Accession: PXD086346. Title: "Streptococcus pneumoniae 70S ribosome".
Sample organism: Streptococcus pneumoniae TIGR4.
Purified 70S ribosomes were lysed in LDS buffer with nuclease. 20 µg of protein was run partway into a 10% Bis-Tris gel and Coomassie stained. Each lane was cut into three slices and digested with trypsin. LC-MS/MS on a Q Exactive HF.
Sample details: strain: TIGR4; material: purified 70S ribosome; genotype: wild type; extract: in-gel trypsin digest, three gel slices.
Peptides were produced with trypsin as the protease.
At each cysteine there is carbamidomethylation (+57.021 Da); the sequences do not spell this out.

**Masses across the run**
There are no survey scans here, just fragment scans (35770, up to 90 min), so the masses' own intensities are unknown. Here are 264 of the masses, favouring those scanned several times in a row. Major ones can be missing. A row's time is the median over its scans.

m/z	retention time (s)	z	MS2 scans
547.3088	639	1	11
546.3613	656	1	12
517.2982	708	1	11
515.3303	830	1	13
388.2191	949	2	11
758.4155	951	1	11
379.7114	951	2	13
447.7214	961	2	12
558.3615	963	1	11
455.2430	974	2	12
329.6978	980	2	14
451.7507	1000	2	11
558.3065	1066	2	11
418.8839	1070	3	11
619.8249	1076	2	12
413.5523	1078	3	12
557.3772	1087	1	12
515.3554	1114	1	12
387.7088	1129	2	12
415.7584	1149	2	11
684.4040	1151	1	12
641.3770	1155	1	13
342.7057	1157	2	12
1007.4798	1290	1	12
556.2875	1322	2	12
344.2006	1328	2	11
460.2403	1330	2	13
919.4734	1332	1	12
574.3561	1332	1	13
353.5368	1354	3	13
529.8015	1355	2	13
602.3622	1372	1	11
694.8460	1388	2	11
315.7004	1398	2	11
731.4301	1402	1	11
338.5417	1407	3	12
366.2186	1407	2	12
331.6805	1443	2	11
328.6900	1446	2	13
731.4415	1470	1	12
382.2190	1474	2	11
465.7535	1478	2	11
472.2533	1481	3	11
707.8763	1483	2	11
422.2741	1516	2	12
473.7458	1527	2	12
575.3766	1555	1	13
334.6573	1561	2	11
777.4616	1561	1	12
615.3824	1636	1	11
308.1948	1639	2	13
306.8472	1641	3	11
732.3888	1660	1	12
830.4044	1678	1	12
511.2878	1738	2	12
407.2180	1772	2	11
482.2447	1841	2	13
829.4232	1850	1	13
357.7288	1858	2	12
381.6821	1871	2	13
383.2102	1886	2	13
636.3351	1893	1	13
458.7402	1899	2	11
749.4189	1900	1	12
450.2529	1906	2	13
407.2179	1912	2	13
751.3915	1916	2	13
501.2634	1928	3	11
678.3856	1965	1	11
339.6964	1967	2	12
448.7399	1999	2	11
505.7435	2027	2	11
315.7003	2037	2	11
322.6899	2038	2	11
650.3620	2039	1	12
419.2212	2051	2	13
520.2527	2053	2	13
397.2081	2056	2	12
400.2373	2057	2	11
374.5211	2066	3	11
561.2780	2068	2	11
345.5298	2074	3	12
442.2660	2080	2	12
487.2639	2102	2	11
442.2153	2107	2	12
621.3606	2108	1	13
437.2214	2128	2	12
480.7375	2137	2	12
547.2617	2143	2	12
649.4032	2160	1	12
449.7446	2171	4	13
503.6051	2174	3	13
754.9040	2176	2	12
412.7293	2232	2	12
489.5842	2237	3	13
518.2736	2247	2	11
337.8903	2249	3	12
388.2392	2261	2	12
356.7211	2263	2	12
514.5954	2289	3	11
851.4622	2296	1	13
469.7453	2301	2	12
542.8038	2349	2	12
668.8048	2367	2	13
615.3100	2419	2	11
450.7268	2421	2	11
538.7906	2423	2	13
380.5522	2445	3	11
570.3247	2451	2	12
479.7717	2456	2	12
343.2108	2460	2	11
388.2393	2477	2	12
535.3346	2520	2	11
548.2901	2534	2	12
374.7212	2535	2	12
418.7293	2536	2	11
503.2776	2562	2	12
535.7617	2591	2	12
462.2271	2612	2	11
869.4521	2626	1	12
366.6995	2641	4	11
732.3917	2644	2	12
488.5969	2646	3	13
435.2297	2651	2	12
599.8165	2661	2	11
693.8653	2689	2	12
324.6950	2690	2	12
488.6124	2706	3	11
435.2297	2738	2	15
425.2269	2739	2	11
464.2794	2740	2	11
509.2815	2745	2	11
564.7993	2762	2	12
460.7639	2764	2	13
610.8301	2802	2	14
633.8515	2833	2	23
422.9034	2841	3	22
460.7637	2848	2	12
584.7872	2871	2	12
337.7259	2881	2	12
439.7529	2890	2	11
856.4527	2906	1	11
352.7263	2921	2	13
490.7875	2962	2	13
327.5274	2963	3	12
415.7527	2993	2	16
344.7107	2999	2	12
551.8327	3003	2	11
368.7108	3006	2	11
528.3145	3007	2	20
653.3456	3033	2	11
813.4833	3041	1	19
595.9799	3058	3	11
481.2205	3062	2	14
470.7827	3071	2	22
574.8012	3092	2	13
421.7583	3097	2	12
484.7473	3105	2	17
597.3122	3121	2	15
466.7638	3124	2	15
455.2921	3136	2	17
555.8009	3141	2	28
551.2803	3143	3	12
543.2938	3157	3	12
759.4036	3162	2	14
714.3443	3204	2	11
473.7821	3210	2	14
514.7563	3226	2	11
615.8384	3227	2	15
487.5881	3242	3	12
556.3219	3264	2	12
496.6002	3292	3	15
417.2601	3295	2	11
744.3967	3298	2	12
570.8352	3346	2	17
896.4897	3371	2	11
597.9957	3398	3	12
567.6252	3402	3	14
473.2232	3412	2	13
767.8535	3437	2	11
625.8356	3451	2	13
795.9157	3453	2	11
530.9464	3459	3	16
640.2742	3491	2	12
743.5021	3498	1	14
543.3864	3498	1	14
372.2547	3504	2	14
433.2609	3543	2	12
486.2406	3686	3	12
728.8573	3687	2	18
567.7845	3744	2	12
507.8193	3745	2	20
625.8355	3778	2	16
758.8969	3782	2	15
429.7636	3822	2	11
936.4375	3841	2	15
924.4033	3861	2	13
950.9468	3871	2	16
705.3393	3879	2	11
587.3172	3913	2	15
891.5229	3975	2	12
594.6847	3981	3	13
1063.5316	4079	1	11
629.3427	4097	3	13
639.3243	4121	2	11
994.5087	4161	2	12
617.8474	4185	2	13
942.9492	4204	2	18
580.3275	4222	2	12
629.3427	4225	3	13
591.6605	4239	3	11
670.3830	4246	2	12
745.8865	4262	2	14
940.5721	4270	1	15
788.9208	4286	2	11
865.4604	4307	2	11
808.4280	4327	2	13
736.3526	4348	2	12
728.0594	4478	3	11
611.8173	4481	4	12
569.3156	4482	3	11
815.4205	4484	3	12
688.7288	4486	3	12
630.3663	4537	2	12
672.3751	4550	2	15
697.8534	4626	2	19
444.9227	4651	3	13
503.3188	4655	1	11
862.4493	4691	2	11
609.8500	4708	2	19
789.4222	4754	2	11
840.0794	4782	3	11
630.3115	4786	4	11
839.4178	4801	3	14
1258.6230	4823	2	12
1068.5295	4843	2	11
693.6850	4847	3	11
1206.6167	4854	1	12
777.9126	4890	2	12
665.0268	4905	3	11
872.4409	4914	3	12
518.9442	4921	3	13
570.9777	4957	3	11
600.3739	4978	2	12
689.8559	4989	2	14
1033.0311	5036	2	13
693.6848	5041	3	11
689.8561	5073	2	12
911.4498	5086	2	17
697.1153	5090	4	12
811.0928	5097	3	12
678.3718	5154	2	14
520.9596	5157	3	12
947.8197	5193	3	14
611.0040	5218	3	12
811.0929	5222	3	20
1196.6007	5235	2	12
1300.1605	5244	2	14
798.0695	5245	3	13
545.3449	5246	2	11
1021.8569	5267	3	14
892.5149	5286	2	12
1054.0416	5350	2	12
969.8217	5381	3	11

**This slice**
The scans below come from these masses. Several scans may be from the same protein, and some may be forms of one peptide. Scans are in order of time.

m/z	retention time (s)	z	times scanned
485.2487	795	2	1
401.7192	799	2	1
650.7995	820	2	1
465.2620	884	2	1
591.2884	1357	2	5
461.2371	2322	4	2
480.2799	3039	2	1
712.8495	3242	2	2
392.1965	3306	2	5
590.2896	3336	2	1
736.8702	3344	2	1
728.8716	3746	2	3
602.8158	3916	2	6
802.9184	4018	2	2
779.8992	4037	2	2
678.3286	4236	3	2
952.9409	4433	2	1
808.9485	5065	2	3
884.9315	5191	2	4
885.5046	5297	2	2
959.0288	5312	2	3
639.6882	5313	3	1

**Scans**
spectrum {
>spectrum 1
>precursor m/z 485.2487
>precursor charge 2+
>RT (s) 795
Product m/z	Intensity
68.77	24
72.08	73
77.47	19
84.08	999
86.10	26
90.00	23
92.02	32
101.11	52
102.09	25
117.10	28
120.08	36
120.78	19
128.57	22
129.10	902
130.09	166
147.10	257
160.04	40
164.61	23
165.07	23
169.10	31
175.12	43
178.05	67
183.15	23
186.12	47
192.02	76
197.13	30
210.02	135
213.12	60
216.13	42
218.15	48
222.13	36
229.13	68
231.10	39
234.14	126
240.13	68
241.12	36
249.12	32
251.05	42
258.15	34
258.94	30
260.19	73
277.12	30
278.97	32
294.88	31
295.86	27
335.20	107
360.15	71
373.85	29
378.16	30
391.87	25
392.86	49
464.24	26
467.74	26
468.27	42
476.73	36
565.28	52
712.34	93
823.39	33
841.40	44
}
First choice: KEFTETSK
Conf.: very high
Not ruled out: none
What each peak is: 234.14 is y2; 335.20 is y3; 464.24 is y4; 565.28 is y5; 712.34 is y6; 841.40 is y7; 258.15 is b2; 823.39 is b7; 129.10 is y1-H2O; 216.13 is y2-H2O; 240.13 is b2-H2O; 241.12 is b2-NH3; 101.11 is a1; 476.73 is parent-NH3++; 84.08 is imm K-NH3; 120.08 is imm F

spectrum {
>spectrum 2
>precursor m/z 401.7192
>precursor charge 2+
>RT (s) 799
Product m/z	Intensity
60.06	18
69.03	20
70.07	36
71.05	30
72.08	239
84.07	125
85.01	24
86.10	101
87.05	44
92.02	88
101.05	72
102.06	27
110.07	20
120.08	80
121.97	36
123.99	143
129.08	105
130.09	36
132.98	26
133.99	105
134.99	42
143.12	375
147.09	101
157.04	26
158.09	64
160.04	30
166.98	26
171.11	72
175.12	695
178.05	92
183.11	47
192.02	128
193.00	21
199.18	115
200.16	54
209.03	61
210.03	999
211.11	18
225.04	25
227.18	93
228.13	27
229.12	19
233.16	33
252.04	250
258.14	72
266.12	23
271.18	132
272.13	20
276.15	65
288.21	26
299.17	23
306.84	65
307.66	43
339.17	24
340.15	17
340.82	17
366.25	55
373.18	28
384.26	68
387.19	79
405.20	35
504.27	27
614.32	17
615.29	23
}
First choice: AVQVEEK
Conf.: high
Not ruled out: none
What each peak is: 276.15 is y2; 405.20 is y3; 504.27 is y4; 171.11 is b2; 299.17 is b3; 130.09 is y1-NH3; 258.14 is y2-H2O; 387.19 is y3-H2O; 614.32 is y5-H2O; 615.29 is y5-NH3; 307.66 is y5-H2O++; 143.12 is a2; 271.18 is a3; 72.08 is imm V; 102.06 is imm E

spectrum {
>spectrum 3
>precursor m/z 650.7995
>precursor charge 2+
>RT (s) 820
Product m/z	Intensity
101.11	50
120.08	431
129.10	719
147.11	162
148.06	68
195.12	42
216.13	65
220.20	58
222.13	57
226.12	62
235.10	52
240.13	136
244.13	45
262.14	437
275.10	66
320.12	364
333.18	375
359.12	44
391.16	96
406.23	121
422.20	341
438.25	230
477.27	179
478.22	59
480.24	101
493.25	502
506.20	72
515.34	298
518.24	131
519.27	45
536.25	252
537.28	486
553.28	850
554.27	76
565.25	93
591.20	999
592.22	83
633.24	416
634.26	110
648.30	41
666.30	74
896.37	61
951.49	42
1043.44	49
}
Compared with scan 1, this peptide measures about 331.10 Da heavier. Moved by the same mass: scan 1's y2 to 565.25 (y5 here), y3 to 666.30 (y6 here), y5 to 896.37 (y8 here), y6 to 1043.44 (y9 here).
First choice: KEFTETSKDSE
Conf.: high
Not ruled out: none
What each peak is: 148.06 is y1; 235.10 is y2; 478.22 is y4; 565.25 is y5; 666.30 is y6; 896.37 is y8; 1043.44 is y9; 951.49 is b8; 240.13 is b2-H2O; 101.11 is a1; 120.08 is imm F

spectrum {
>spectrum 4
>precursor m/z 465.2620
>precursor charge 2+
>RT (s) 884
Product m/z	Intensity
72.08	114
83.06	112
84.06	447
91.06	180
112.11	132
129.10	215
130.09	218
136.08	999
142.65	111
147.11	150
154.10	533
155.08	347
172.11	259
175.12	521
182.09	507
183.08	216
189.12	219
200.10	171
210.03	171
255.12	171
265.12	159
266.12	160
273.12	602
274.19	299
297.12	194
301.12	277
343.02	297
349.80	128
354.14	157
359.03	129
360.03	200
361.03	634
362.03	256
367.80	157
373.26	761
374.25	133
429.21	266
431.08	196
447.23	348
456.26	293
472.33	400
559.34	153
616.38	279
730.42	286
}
First choice: QANGSVVVR
Conf.: very high
Not ruled out: none
What each peak is: 175.12 is y1; 274.19 is y2; 373.26 is y3; 472.33 is y4; 616.38 is y6; 730.42 is y7; 200.10 is b2; 182.09 is b2-H2O; 183.08 is b2-NH3; 297.12 is b3-NH3; 354.14 is b4-NH3; 172.11 is a2; 456.26 is parent-H2O++; 72.08 is imm V

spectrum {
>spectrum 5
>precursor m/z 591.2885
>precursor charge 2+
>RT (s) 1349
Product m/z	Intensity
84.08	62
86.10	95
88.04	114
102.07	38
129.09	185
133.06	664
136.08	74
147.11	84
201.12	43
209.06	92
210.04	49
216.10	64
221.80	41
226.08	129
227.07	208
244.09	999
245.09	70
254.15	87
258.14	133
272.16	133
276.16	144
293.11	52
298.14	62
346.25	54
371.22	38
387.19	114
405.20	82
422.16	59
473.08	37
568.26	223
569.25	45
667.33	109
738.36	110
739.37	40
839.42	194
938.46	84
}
First choice: DQVTAVYEEK
Conf.: very high
Not ruled out: none
What each peak is: 147.11 is y1; 276.16 is y2; 405.20 is y3; 568.26 is y4; 667.33 is y5; 738.36 is y6; 839.42 is y7; 244.09 is b2; 258.14 is y2-H2O; 387.19 is y3-H2O; 226.08 is b2-H2O; 227.07 is b2-NH3; 88.04 is a1; 216.10 is a2; 254.15 is internal VTA-H2O; 272.16 is internal VTA; 293.11 is internal YE; 422.16 is internal YEE; 84.08 is imm K-NH3; 136.08 is imm Y; 245.09 is b2 13C

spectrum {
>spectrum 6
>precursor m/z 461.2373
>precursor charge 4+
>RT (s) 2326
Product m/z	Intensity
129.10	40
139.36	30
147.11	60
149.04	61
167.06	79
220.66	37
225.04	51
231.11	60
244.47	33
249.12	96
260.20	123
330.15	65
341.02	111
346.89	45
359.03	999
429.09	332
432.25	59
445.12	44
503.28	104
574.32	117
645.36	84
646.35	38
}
First choice: not identified

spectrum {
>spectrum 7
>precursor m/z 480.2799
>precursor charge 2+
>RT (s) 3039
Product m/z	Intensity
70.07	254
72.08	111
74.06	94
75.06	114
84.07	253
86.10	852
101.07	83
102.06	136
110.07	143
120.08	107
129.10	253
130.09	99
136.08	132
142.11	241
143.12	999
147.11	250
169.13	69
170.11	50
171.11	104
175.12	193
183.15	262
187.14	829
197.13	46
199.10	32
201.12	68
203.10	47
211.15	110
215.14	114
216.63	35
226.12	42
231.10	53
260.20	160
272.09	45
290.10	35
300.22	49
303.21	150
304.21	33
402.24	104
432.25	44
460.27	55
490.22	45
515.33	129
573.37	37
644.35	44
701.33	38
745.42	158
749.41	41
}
First choice: TITEIGGLR
Conf.: very high
Not ruled out: none
What each peak is: 175.12 is y1; 402.24 is y4; 515.33 is y5; 745.42 is y7; 215.14 is b2; 197.13 is b2-H2O; 74.06 is a1; 187.14 is a2; 86.10 is imm L/I; 102.06 is imm E

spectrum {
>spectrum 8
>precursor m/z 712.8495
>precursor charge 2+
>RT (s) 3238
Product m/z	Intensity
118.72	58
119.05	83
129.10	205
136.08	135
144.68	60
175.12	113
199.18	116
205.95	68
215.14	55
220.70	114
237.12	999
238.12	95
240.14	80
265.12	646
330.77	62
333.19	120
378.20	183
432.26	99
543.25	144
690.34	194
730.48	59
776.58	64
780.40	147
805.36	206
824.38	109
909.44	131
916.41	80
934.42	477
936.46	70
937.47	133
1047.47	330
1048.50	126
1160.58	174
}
First choice: TYLIEDEEVGTR
Conf.: very high
Not ruled out: none
What each peak is: 175.12 is y1; 333.19 is y3; 432.26 is y4; 690.34 is y6; 805.36 is y7; 934.42 is y8; 1160.58 is y10; 265.12 is b2; 378.20 is b3; 916.41 is y8-H2O; 237.12 is a2; 136.08 is imm Y

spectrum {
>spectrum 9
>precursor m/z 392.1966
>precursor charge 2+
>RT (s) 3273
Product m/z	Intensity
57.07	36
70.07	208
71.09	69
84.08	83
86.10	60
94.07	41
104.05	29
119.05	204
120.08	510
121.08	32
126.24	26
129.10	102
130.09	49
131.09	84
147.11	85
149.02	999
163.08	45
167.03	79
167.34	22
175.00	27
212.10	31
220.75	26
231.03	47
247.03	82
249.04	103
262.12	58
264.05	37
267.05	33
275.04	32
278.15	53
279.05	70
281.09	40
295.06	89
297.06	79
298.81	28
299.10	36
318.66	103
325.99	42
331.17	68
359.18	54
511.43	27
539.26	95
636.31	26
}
First choice: FPGGFMK
Conf.: high
Not ruled out: none
What each peak is: 147.11 is y1; 278.15 is y2; 539.26 is y5; 636.31 is y6; 318.66 is y6++; 359.18 is b4; 130.09 is y1-NH3; 212.10 is internal PGG; 262.12 is internal GGF; 70.07 is imm P; 84.08 is imm K-NH3; 104.05 is imm M; 120.08 is imm F

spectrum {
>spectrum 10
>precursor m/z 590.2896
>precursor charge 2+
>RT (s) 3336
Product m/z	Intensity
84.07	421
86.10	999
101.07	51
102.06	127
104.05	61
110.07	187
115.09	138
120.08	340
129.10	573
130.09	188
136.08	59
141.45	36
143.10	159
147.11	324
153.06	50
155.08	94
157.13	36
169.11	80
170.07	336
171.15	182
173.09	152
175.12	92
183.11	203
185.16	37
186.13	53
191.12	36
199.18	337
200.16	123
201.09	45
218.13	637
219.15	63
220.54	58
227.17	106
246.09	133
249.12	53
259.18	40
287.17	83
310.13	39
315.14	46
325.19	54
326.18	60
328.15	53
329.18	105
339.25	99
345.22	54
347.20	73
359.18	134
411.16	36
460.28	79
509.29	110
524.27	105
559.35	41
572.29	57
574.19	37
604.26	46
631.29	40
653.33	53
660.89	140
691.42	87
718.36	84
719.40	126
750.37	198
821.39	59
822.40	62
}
First choice: NMLAPETFEK
Conf.: very high
Not ruled out: none
What each peak is: 147.11 is y1; 524.27 is y4; 653.33 is y5; 750.37 is y6; 821.39 is y7; 246.09 is b2; 359.18 is b3; 130.09 is y1-NH3; 328.15 is internal PET; 604.26 is internal PETFE; 86.10 is imm L/I; 102.06 is imm E; 104.05 is imm M; 120.08 is imm F; 822.40 is y7 13C

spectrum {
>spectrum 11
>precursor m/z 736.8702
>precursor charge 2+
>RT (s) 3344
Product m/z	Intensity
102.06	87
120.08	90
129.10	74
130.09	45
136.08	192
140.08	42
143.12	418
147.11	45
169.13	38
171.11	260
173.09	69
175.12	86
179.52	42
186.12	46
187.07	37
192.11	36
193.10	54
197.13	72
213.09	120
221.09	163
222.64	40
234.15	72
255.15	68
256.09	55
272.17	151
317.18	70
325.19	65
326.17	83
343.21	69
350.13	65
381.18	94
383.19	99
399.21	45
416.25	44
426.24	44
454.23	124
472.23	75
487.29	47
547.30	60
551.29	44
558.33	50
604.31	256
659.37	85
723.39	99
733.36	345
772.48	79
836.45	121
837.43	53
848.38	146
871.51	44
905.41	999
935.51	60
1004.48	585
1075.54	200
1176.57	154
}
First choice: YGESTVLTAAVM[Oxidation]SK
Conf.: very high
Not ruled out: none
What each peak is: 147.11 is y1; 234.15 is y2; 381.18 is y3; 551.29 is y5; 836.45 is y8; 935.51 is y9; 221.09 is b2; 350.13 is b3; 129.10 is y1-H2O; 130.09 is y1-NH3; 317.18 is y3-CH4SO; 416.25 is y4-CH4SO; 487.29 is y5-CH4SO; 604.31 is y6-H2O; 659.37 is y7-CH4SO; 193.10 is a2; 102.06 is imm E; 136.08 is imm Y

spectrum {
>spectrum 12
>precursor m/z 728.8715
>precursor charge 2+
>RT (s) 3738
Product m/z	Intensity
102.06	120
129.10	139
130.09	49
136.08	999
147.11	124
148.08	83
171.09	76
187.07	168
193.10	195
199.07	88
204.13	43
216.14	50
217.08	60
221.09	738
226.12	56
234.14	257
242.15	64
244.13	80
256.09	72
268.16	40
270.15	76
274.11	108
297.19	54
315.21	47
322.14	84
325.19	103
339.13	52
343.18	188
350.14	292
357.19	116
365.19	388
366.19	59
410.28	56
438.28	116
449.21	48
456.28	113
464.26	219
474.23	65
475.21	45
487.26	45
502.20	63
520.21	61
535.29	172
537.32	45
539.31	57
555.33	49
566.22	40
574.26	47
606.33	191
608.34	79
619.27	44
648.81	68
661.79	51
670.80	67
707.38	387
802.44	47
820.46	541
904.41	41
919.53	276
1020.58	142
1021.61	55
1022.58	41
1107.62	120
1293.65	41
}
Relative to scan 11, this peptide measures about 16.00 Da lighter. The peaks in common include that scan's b2, b3, y1 and y2. Shifted by that mass: that scan's y3 to 365.19, y5 to 535.29, y8 to 820.46, y9 to 919.53.
First choice: YGESTVLTAAVMSK
Conf.: very high
Not ruled out: none
What each peak is: 147.11 is y1; 234.14 is y2; 365.19 is y3; 464.26 is y4; 535.29 is y5; 606.33 is y6; 707.38 is y7; 820.46 is y8; 919.53 is y9; 1020.58 is y10; 1107.62 is y11; 1293.65 is y13; 221.09 is b2; 350.14 is b3; 129.10 is y1-H2O; 130.09 is y1-NH3; 216.14 is y2-H2O; 802.44 is y8-H2O; 520.21 is b5-H2O; 619.27 is b6-H2O; 193.10 is a2; 322.14 is a3; 187.07 is internal GE; 199.07 is internal ES-H2O; 217.08 is internal ES; 242.15 is internal AAV; 136.08 is imm Y

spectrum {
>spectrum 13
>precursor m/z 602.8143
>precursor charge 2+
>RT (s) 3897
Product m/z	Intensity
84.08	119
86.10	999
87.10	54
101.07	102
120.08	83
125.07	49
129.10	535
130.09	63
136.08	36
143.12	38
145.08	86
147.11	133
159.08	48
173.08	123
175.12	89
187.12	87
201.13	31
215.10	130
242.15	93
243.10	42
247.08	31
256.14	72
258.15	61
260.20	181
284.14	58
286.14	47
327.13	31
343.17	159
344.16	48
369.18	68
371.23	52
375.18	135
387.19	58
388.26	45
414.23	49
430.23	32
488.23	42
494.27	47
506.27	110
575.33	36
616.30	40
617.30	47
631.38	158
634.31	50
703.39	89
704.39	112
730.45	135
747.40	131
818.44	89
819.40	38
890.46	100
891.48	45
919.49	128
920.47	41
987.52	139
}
First choice: DGITALQMDIK
Conf.: very high
Not ruled out: none
What each peak is: 147.11 is y1; 260.20 is y2; 506.27 is y4; 634.31 is y5; 747.40 is y6; 818.44 is y7; 919.49 is y8; 286.14 is b3; 387.19 is b4; 129.10 is y1-H2O; 130.09 is y1-NH3; 617.30 is y5-NH3; 369.18 is b4-H2O; 258.15 is a3; 414.23 is internal TALQ; 84.08 is imm K-NH3; 86.10 is imm L/I; 101.07 is imm Q; 87.10 is imm L/I 13C

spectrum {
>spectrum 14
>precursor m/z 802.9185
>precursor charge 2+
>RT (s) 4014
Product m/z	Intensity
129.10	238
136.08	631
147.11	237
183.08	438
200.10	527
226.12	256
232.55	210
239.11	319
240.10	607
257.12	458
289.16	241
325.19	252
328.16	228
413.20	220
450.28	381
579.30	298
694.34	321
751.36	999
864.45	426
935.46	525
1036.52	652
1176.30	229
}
First choice: AQQQLTAIGDEFGVK
Conf.: very high
Not ruled out: none
What each peak is: 147.11 is y1; 450.28 is y4; 579.30 is y5; 694.34 is y6; 751.36 is y7; 864.45 is y8; 1036.52 is y10; 200.10 is b2; 328.16 is b3; 129.10 is y1-H2O; 183.08 is b2-NH3; 257.12 is internal QQ

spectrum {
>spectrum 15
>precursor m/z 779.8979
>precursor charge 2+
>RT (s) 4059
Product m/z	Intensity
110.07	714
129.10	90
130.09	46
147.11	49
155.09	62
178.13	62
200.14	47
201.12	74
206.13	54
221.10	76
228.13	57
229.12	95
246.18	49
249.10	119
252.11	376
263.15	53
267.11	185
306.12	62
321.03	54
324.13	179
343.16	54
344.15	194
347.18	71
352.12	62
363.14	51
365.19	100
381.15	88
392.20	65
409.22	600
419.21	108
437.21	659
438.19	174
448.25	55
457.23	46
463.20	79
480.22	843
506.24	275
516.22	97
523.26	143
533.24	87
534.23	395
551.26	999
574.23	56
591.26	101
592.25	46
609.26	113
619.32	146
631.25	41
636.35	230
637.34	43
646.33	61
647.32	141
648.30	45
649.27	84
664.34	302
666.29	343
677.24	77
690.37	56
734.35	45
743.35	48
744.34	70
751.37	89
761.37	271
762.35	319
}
First choice: VEDLVEIGDEVDVK
Conf.: high
Not ruled out: none
What each peak is: 147.11 is y1; 246.18 is y2; 761.37 is y7; 229.12 is b2; 344.15 is b3; 457.23 is b4; 129.10 is y1-H2O; 130.09 is y1-NH3; 744.34 is y7-NH3; 201.12 is a2

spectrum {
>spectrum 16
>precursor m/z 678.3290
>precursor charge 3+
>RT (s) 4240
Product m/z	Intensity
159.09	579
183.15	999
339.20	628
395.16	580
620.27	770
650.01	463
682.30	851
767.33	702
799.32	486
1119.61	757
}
First choice: KM[Oxidation]ATGDFFPLQVNYEEK
Conf.: low
Not ruled out: none
What each peak is: 682.30 is y5; 620.27 is b6; 767.33 is b7; 339.20 is internal PLQ

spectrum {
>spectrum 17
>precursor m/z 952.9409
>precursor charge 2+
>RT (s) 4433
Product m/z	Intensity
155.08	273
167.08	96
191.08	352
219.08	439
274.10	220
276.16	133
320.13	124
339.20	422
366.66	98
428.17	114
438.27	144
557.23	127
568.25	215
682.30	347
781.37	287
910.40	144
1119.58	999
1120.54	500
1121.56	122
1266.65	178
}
First choice: M[Oxidation]ATGDFFPLQVNYEEK
Conf.: very high
Not ruled out: none
What each peak is: 276.16 is y2; 568.25 is y4; 682.30 is y5; 781.37 is y6; 1119.58 is y9; 1266.65 is y10; 219.08 is b2; 320.13 is b3; 155.08 is b2-CH4SO; 428.17 is b5-CH4SO; 191.08 is a2; 274.10 is internal TGD; 339.20 is internal PLQ

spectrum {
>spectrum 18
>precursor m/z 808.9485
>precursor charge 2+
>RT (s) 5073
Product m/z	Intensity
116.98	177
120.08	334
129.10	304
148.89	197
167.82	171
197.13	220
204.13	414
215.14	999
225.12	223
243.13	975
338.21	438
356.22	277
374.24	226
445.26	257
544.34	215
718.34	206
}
First choice: ELIAFQEEIVAAVGK
Conf.: high
Not ruled out: none
What each peak is: 204.13 is y2; 374.24 is y4; 544.34 is y6; 243.13 is b2; 356.22 is b3; 129.10 is y1-H2O; 225.12 is b2-H2O; 338.21 is b3-H2O; 215.14 is a2; 120.08 is imm F

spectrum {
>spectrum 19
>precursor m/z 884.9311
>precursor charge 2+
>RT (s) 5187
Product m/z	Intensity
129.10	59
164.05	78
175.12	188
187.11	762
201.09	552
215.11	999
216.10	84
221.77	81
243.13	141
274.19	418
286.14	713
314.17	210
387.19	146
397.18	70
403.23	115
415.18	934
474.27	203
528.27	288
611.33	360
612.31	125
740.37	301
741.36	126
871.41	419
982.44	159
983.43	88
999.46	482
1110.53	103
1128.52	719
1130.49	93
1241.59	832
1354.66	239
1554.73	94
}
First choice: DVAEILEQMEHAEVR
Conf.: very high
Not ruled out: none
What each peak is: 175.12 is y1; 274.19 is y2; 403.23 is y3; 474.27 is y4; 611.33 is y5; 740.37 is y6; 871.41 is y7; 999.46 is y8; 1128.52 is y9; 1241.59 is y10; 1354.66 is y11; 1554.73 is y13; 215.11 is b2; 286.14 is b3; 415.18 is b4; 528.27 is b5; 982.44 is y8-NH3; 187.11 is a2; 387.19 is a4; 201.09 is internal AE; 243.13 is internal EI; 314.17 is internal AEI

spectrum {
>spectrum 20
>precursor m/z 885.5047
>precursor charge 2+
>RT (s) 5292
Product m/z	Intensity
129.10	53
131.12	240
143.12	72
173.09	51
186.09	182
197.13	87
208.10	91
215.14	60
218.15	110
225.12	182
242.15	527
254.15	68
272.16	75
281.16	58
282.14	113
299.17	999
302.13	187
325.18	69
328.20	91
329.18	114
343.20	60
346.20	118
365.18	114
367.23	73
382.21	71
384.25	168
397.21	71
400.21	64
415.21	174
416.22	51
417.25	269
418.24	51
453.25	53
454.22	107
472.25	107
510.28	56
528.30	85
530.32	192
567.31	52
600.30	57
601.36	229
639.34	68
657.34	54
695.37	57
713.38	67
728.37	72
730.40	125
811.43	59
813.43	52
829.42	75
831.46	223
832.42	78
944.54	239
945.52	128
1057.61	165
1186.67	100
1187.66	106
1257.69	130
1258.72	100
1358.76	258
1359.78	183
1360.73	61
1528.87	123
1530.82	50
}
First choice: IQGITAEILTEALAQAK
Conf.: very high
Not ruled out: none
What each peak is: 218.15 is y2; 346.20 is y3; 417.25 is y4; 530.32 is y5; 601.36 is y6; 730.40 is y7; 831.46 is y8; 944.54 is y9; 1057.61 is y10; 1186.67 is y11; 1257.69 is y12; 1358.76 is y13; 1528.87 is y15; 242.15 is b2; 299.17 is b3; 713.38 is b7; 129.10 is y1-H2O; 328.20 is y3-H2O; 329.18 is y3-NH3; 400.21 is y4-NH3; 813.43 is y8-H2O; 225.12 is b2-NH3; 281.16 is b3-H2O; 282.14 is b3-NH3; 567.31 is b6-NH3; 695.37 is b7-H2O; 173.09 is internal TA; 186.09 is internal QG; 197.13 is internal IT-H2O; 215.14 is internal IT; 254.15 is internal GIT-H2O; 272.16 is internal GIT; 302.13 is internal TAE; 343.20 is internal GITA

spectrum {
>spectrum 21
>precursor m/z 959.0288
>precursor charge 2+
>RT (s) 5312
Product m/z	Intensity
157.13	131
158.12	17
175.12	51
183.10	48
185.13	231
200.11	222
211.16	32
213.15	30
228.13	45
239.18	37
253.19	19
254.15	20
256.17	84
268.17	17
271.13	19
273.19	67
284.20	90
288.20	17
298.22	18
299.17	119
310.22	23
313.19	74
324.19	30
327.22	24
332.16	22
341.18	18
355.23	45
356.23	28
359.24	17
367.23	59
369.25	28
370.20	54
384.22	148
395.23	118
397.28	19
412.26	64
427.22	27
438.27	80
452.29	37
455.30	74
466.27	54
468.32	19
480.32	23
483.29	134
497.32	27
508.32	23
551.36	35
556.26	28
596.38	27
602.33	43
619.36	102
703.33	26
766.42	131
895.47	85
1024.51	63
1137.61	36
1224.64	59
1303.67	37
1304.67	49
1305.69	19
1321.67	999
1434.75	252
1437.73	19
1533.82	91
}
First choice: ALAQVLPSLEEFPYAIR
Conf.: very high
Not ruled out: none
What each peak is: 175.12 is y1; 288.20 is y2; 359.24 is y3; 619.36 is y5; 766.42 is y6; 895.47 is y7; 1024.51 is y8; 1224.64 is y10; 1321.67 is y11; 1434.75 is y12; 1533.82 is y13; 185.13 is b2; 256.17 is b3; 384.22 is b4; 483.29 is b5; 596.38 is b6; 602.33 is y5-NH3; 1303.67 is y11-H2O; 466.27 is b5-NH3; 157.13 is a2; 356.23 is a4; 455.30 is a5; 228.13 is internal QV; 299.17 is internal AQV; 313.19 is internal LAQ; 332.16 is internal PYA; 412.26 is internal LAQV; 427.22 is internal PSLE; 438.27 is internal QVLP; 556.26 is internal PSLEE; 703.33 is internal PSLEEF; 1304.67 is y11-H2O 13C

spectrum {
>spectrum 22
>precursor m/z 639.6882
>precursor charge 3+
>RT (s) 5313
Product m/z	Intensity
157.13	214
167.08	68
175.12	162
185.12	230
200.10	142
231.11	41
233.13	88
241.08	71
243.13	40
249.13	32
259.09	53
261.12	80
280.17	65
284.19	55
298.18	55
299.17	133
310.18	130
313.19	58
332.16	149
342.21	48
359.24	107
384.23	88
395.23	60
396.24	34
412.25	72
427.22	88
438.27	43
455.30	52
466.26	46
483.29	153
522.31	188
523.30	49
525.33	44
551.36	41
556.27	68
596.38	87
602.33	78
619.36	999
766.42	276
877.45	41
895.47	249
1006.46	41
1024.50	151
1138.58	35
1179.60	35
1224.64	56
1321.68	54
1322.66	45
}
The same neutral mass as scan 21, at another charge and at about the same time. Shared peaks include that scan's y1, y3, y5, y6, y7, y8, y10 and y11.
First choice: ALAQVLPSLEEFPYAIR
Conf.: very high
Not ruled out: none
What each peak is: 175.12 is y1; 359.24 is y3; 522.31 is y4; 619.36 is y5; 310.18 is y5++; 766.42 is y6; 895.47 is y7; 1024.50 is y8; 1224.64 is y10; 1321.68 is y11; 384.23 is b4; 483.29 is b5; 596.38 is b6; 342.21 is y3-NH3; 602.33 is y5-NH3; 877.45 is y7-H2O; 466.26 is b5-NH3; 157.13 is a2; 455.30 is a5; 200.10 is internal AQ; 233.13 is internal PY-CO; 241.08 is internal EE-H2O; 243.13 is internal LE; 259.09 is internal EE; 261.12 is internal PY; 280.17 is internal LPS-H2O; 298.18 is internal LPS; 299.17 is internal AQV; 313.19 is internal LAQ; 412.25 is internal LAQV; 427.22 is internal PSLE; 438.27 is internal QVLP

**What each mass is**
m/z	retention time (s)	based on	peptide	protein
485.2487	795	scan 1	KEFTETSK	pnp
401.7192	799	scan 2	AVQVEEK	pnp
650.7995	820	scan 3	KEFTETSKDSE	pnp
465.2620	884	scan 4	QANGSVVVR	pnp
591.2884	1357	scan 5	DQVTAVYEEK	pnp
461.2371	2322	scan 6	not assigned	-
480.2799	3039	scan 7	TITEIGGLR	ppc
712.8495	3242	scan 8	TYLIEDEEVGTR	ppc
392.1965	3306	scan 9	FPGGFMK	pnp
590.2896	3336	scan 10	NMLAPETFEK	ppc
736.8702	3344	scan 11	YGESTVLTAAVM[Oxidation]SK	pnp
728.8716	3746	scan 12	YGESTVLTAAVMSK	pnp
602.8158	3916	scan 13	DGITALQMDIK	pnp
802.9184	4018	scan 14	AQQQLTAIGDEFGVK	ppc
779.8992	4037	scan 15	VEDLVEIGDEVDVK	pnp
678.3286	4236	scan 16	KM[Oxidation]ATGDFFPLQVNYEEK (uncertain)	pnp, if the peptide is right
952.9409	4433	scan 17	M[Oxidation]ATGDFFPLQVNYEEK	pnp
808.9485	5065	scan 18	ELIAFQEEIVAAVGK	pnp
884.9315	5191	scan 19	DVAEILEQMEHAEVR	pnp
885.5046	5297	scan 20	IQGITAEILTEALAQAK	pnp
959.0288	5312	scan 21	ALAQVLPSLEEFPYAIR	pnp
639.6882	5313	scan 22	ALAQVLPSLEEFPYAIR	pnp

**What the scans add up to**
- Scans 1, 2, 3, 4, 5, 9, 11, 12, 13, 15, 17, 18, 19, 20, 21 and 22: 14 peptides of Polyribonucleotide nucleotidyltransferase (pnp, Q97S28). These scans cover residues 25-47, 49-64, 71-77, 212-226, 255-261, 273-282, 295-309, 413-429, 503-530, 665-678 and 727-737 of its 737 residues. Scan 16 may belong here too.
- Scans 7, 8, 10 and 14: 4 peptides of Phosphoenolpyruvate carboxylase (ppc, Q97QX6). These scans cover residues 32-41, 336-347, 575-589 and 723-731 of its 898 residues.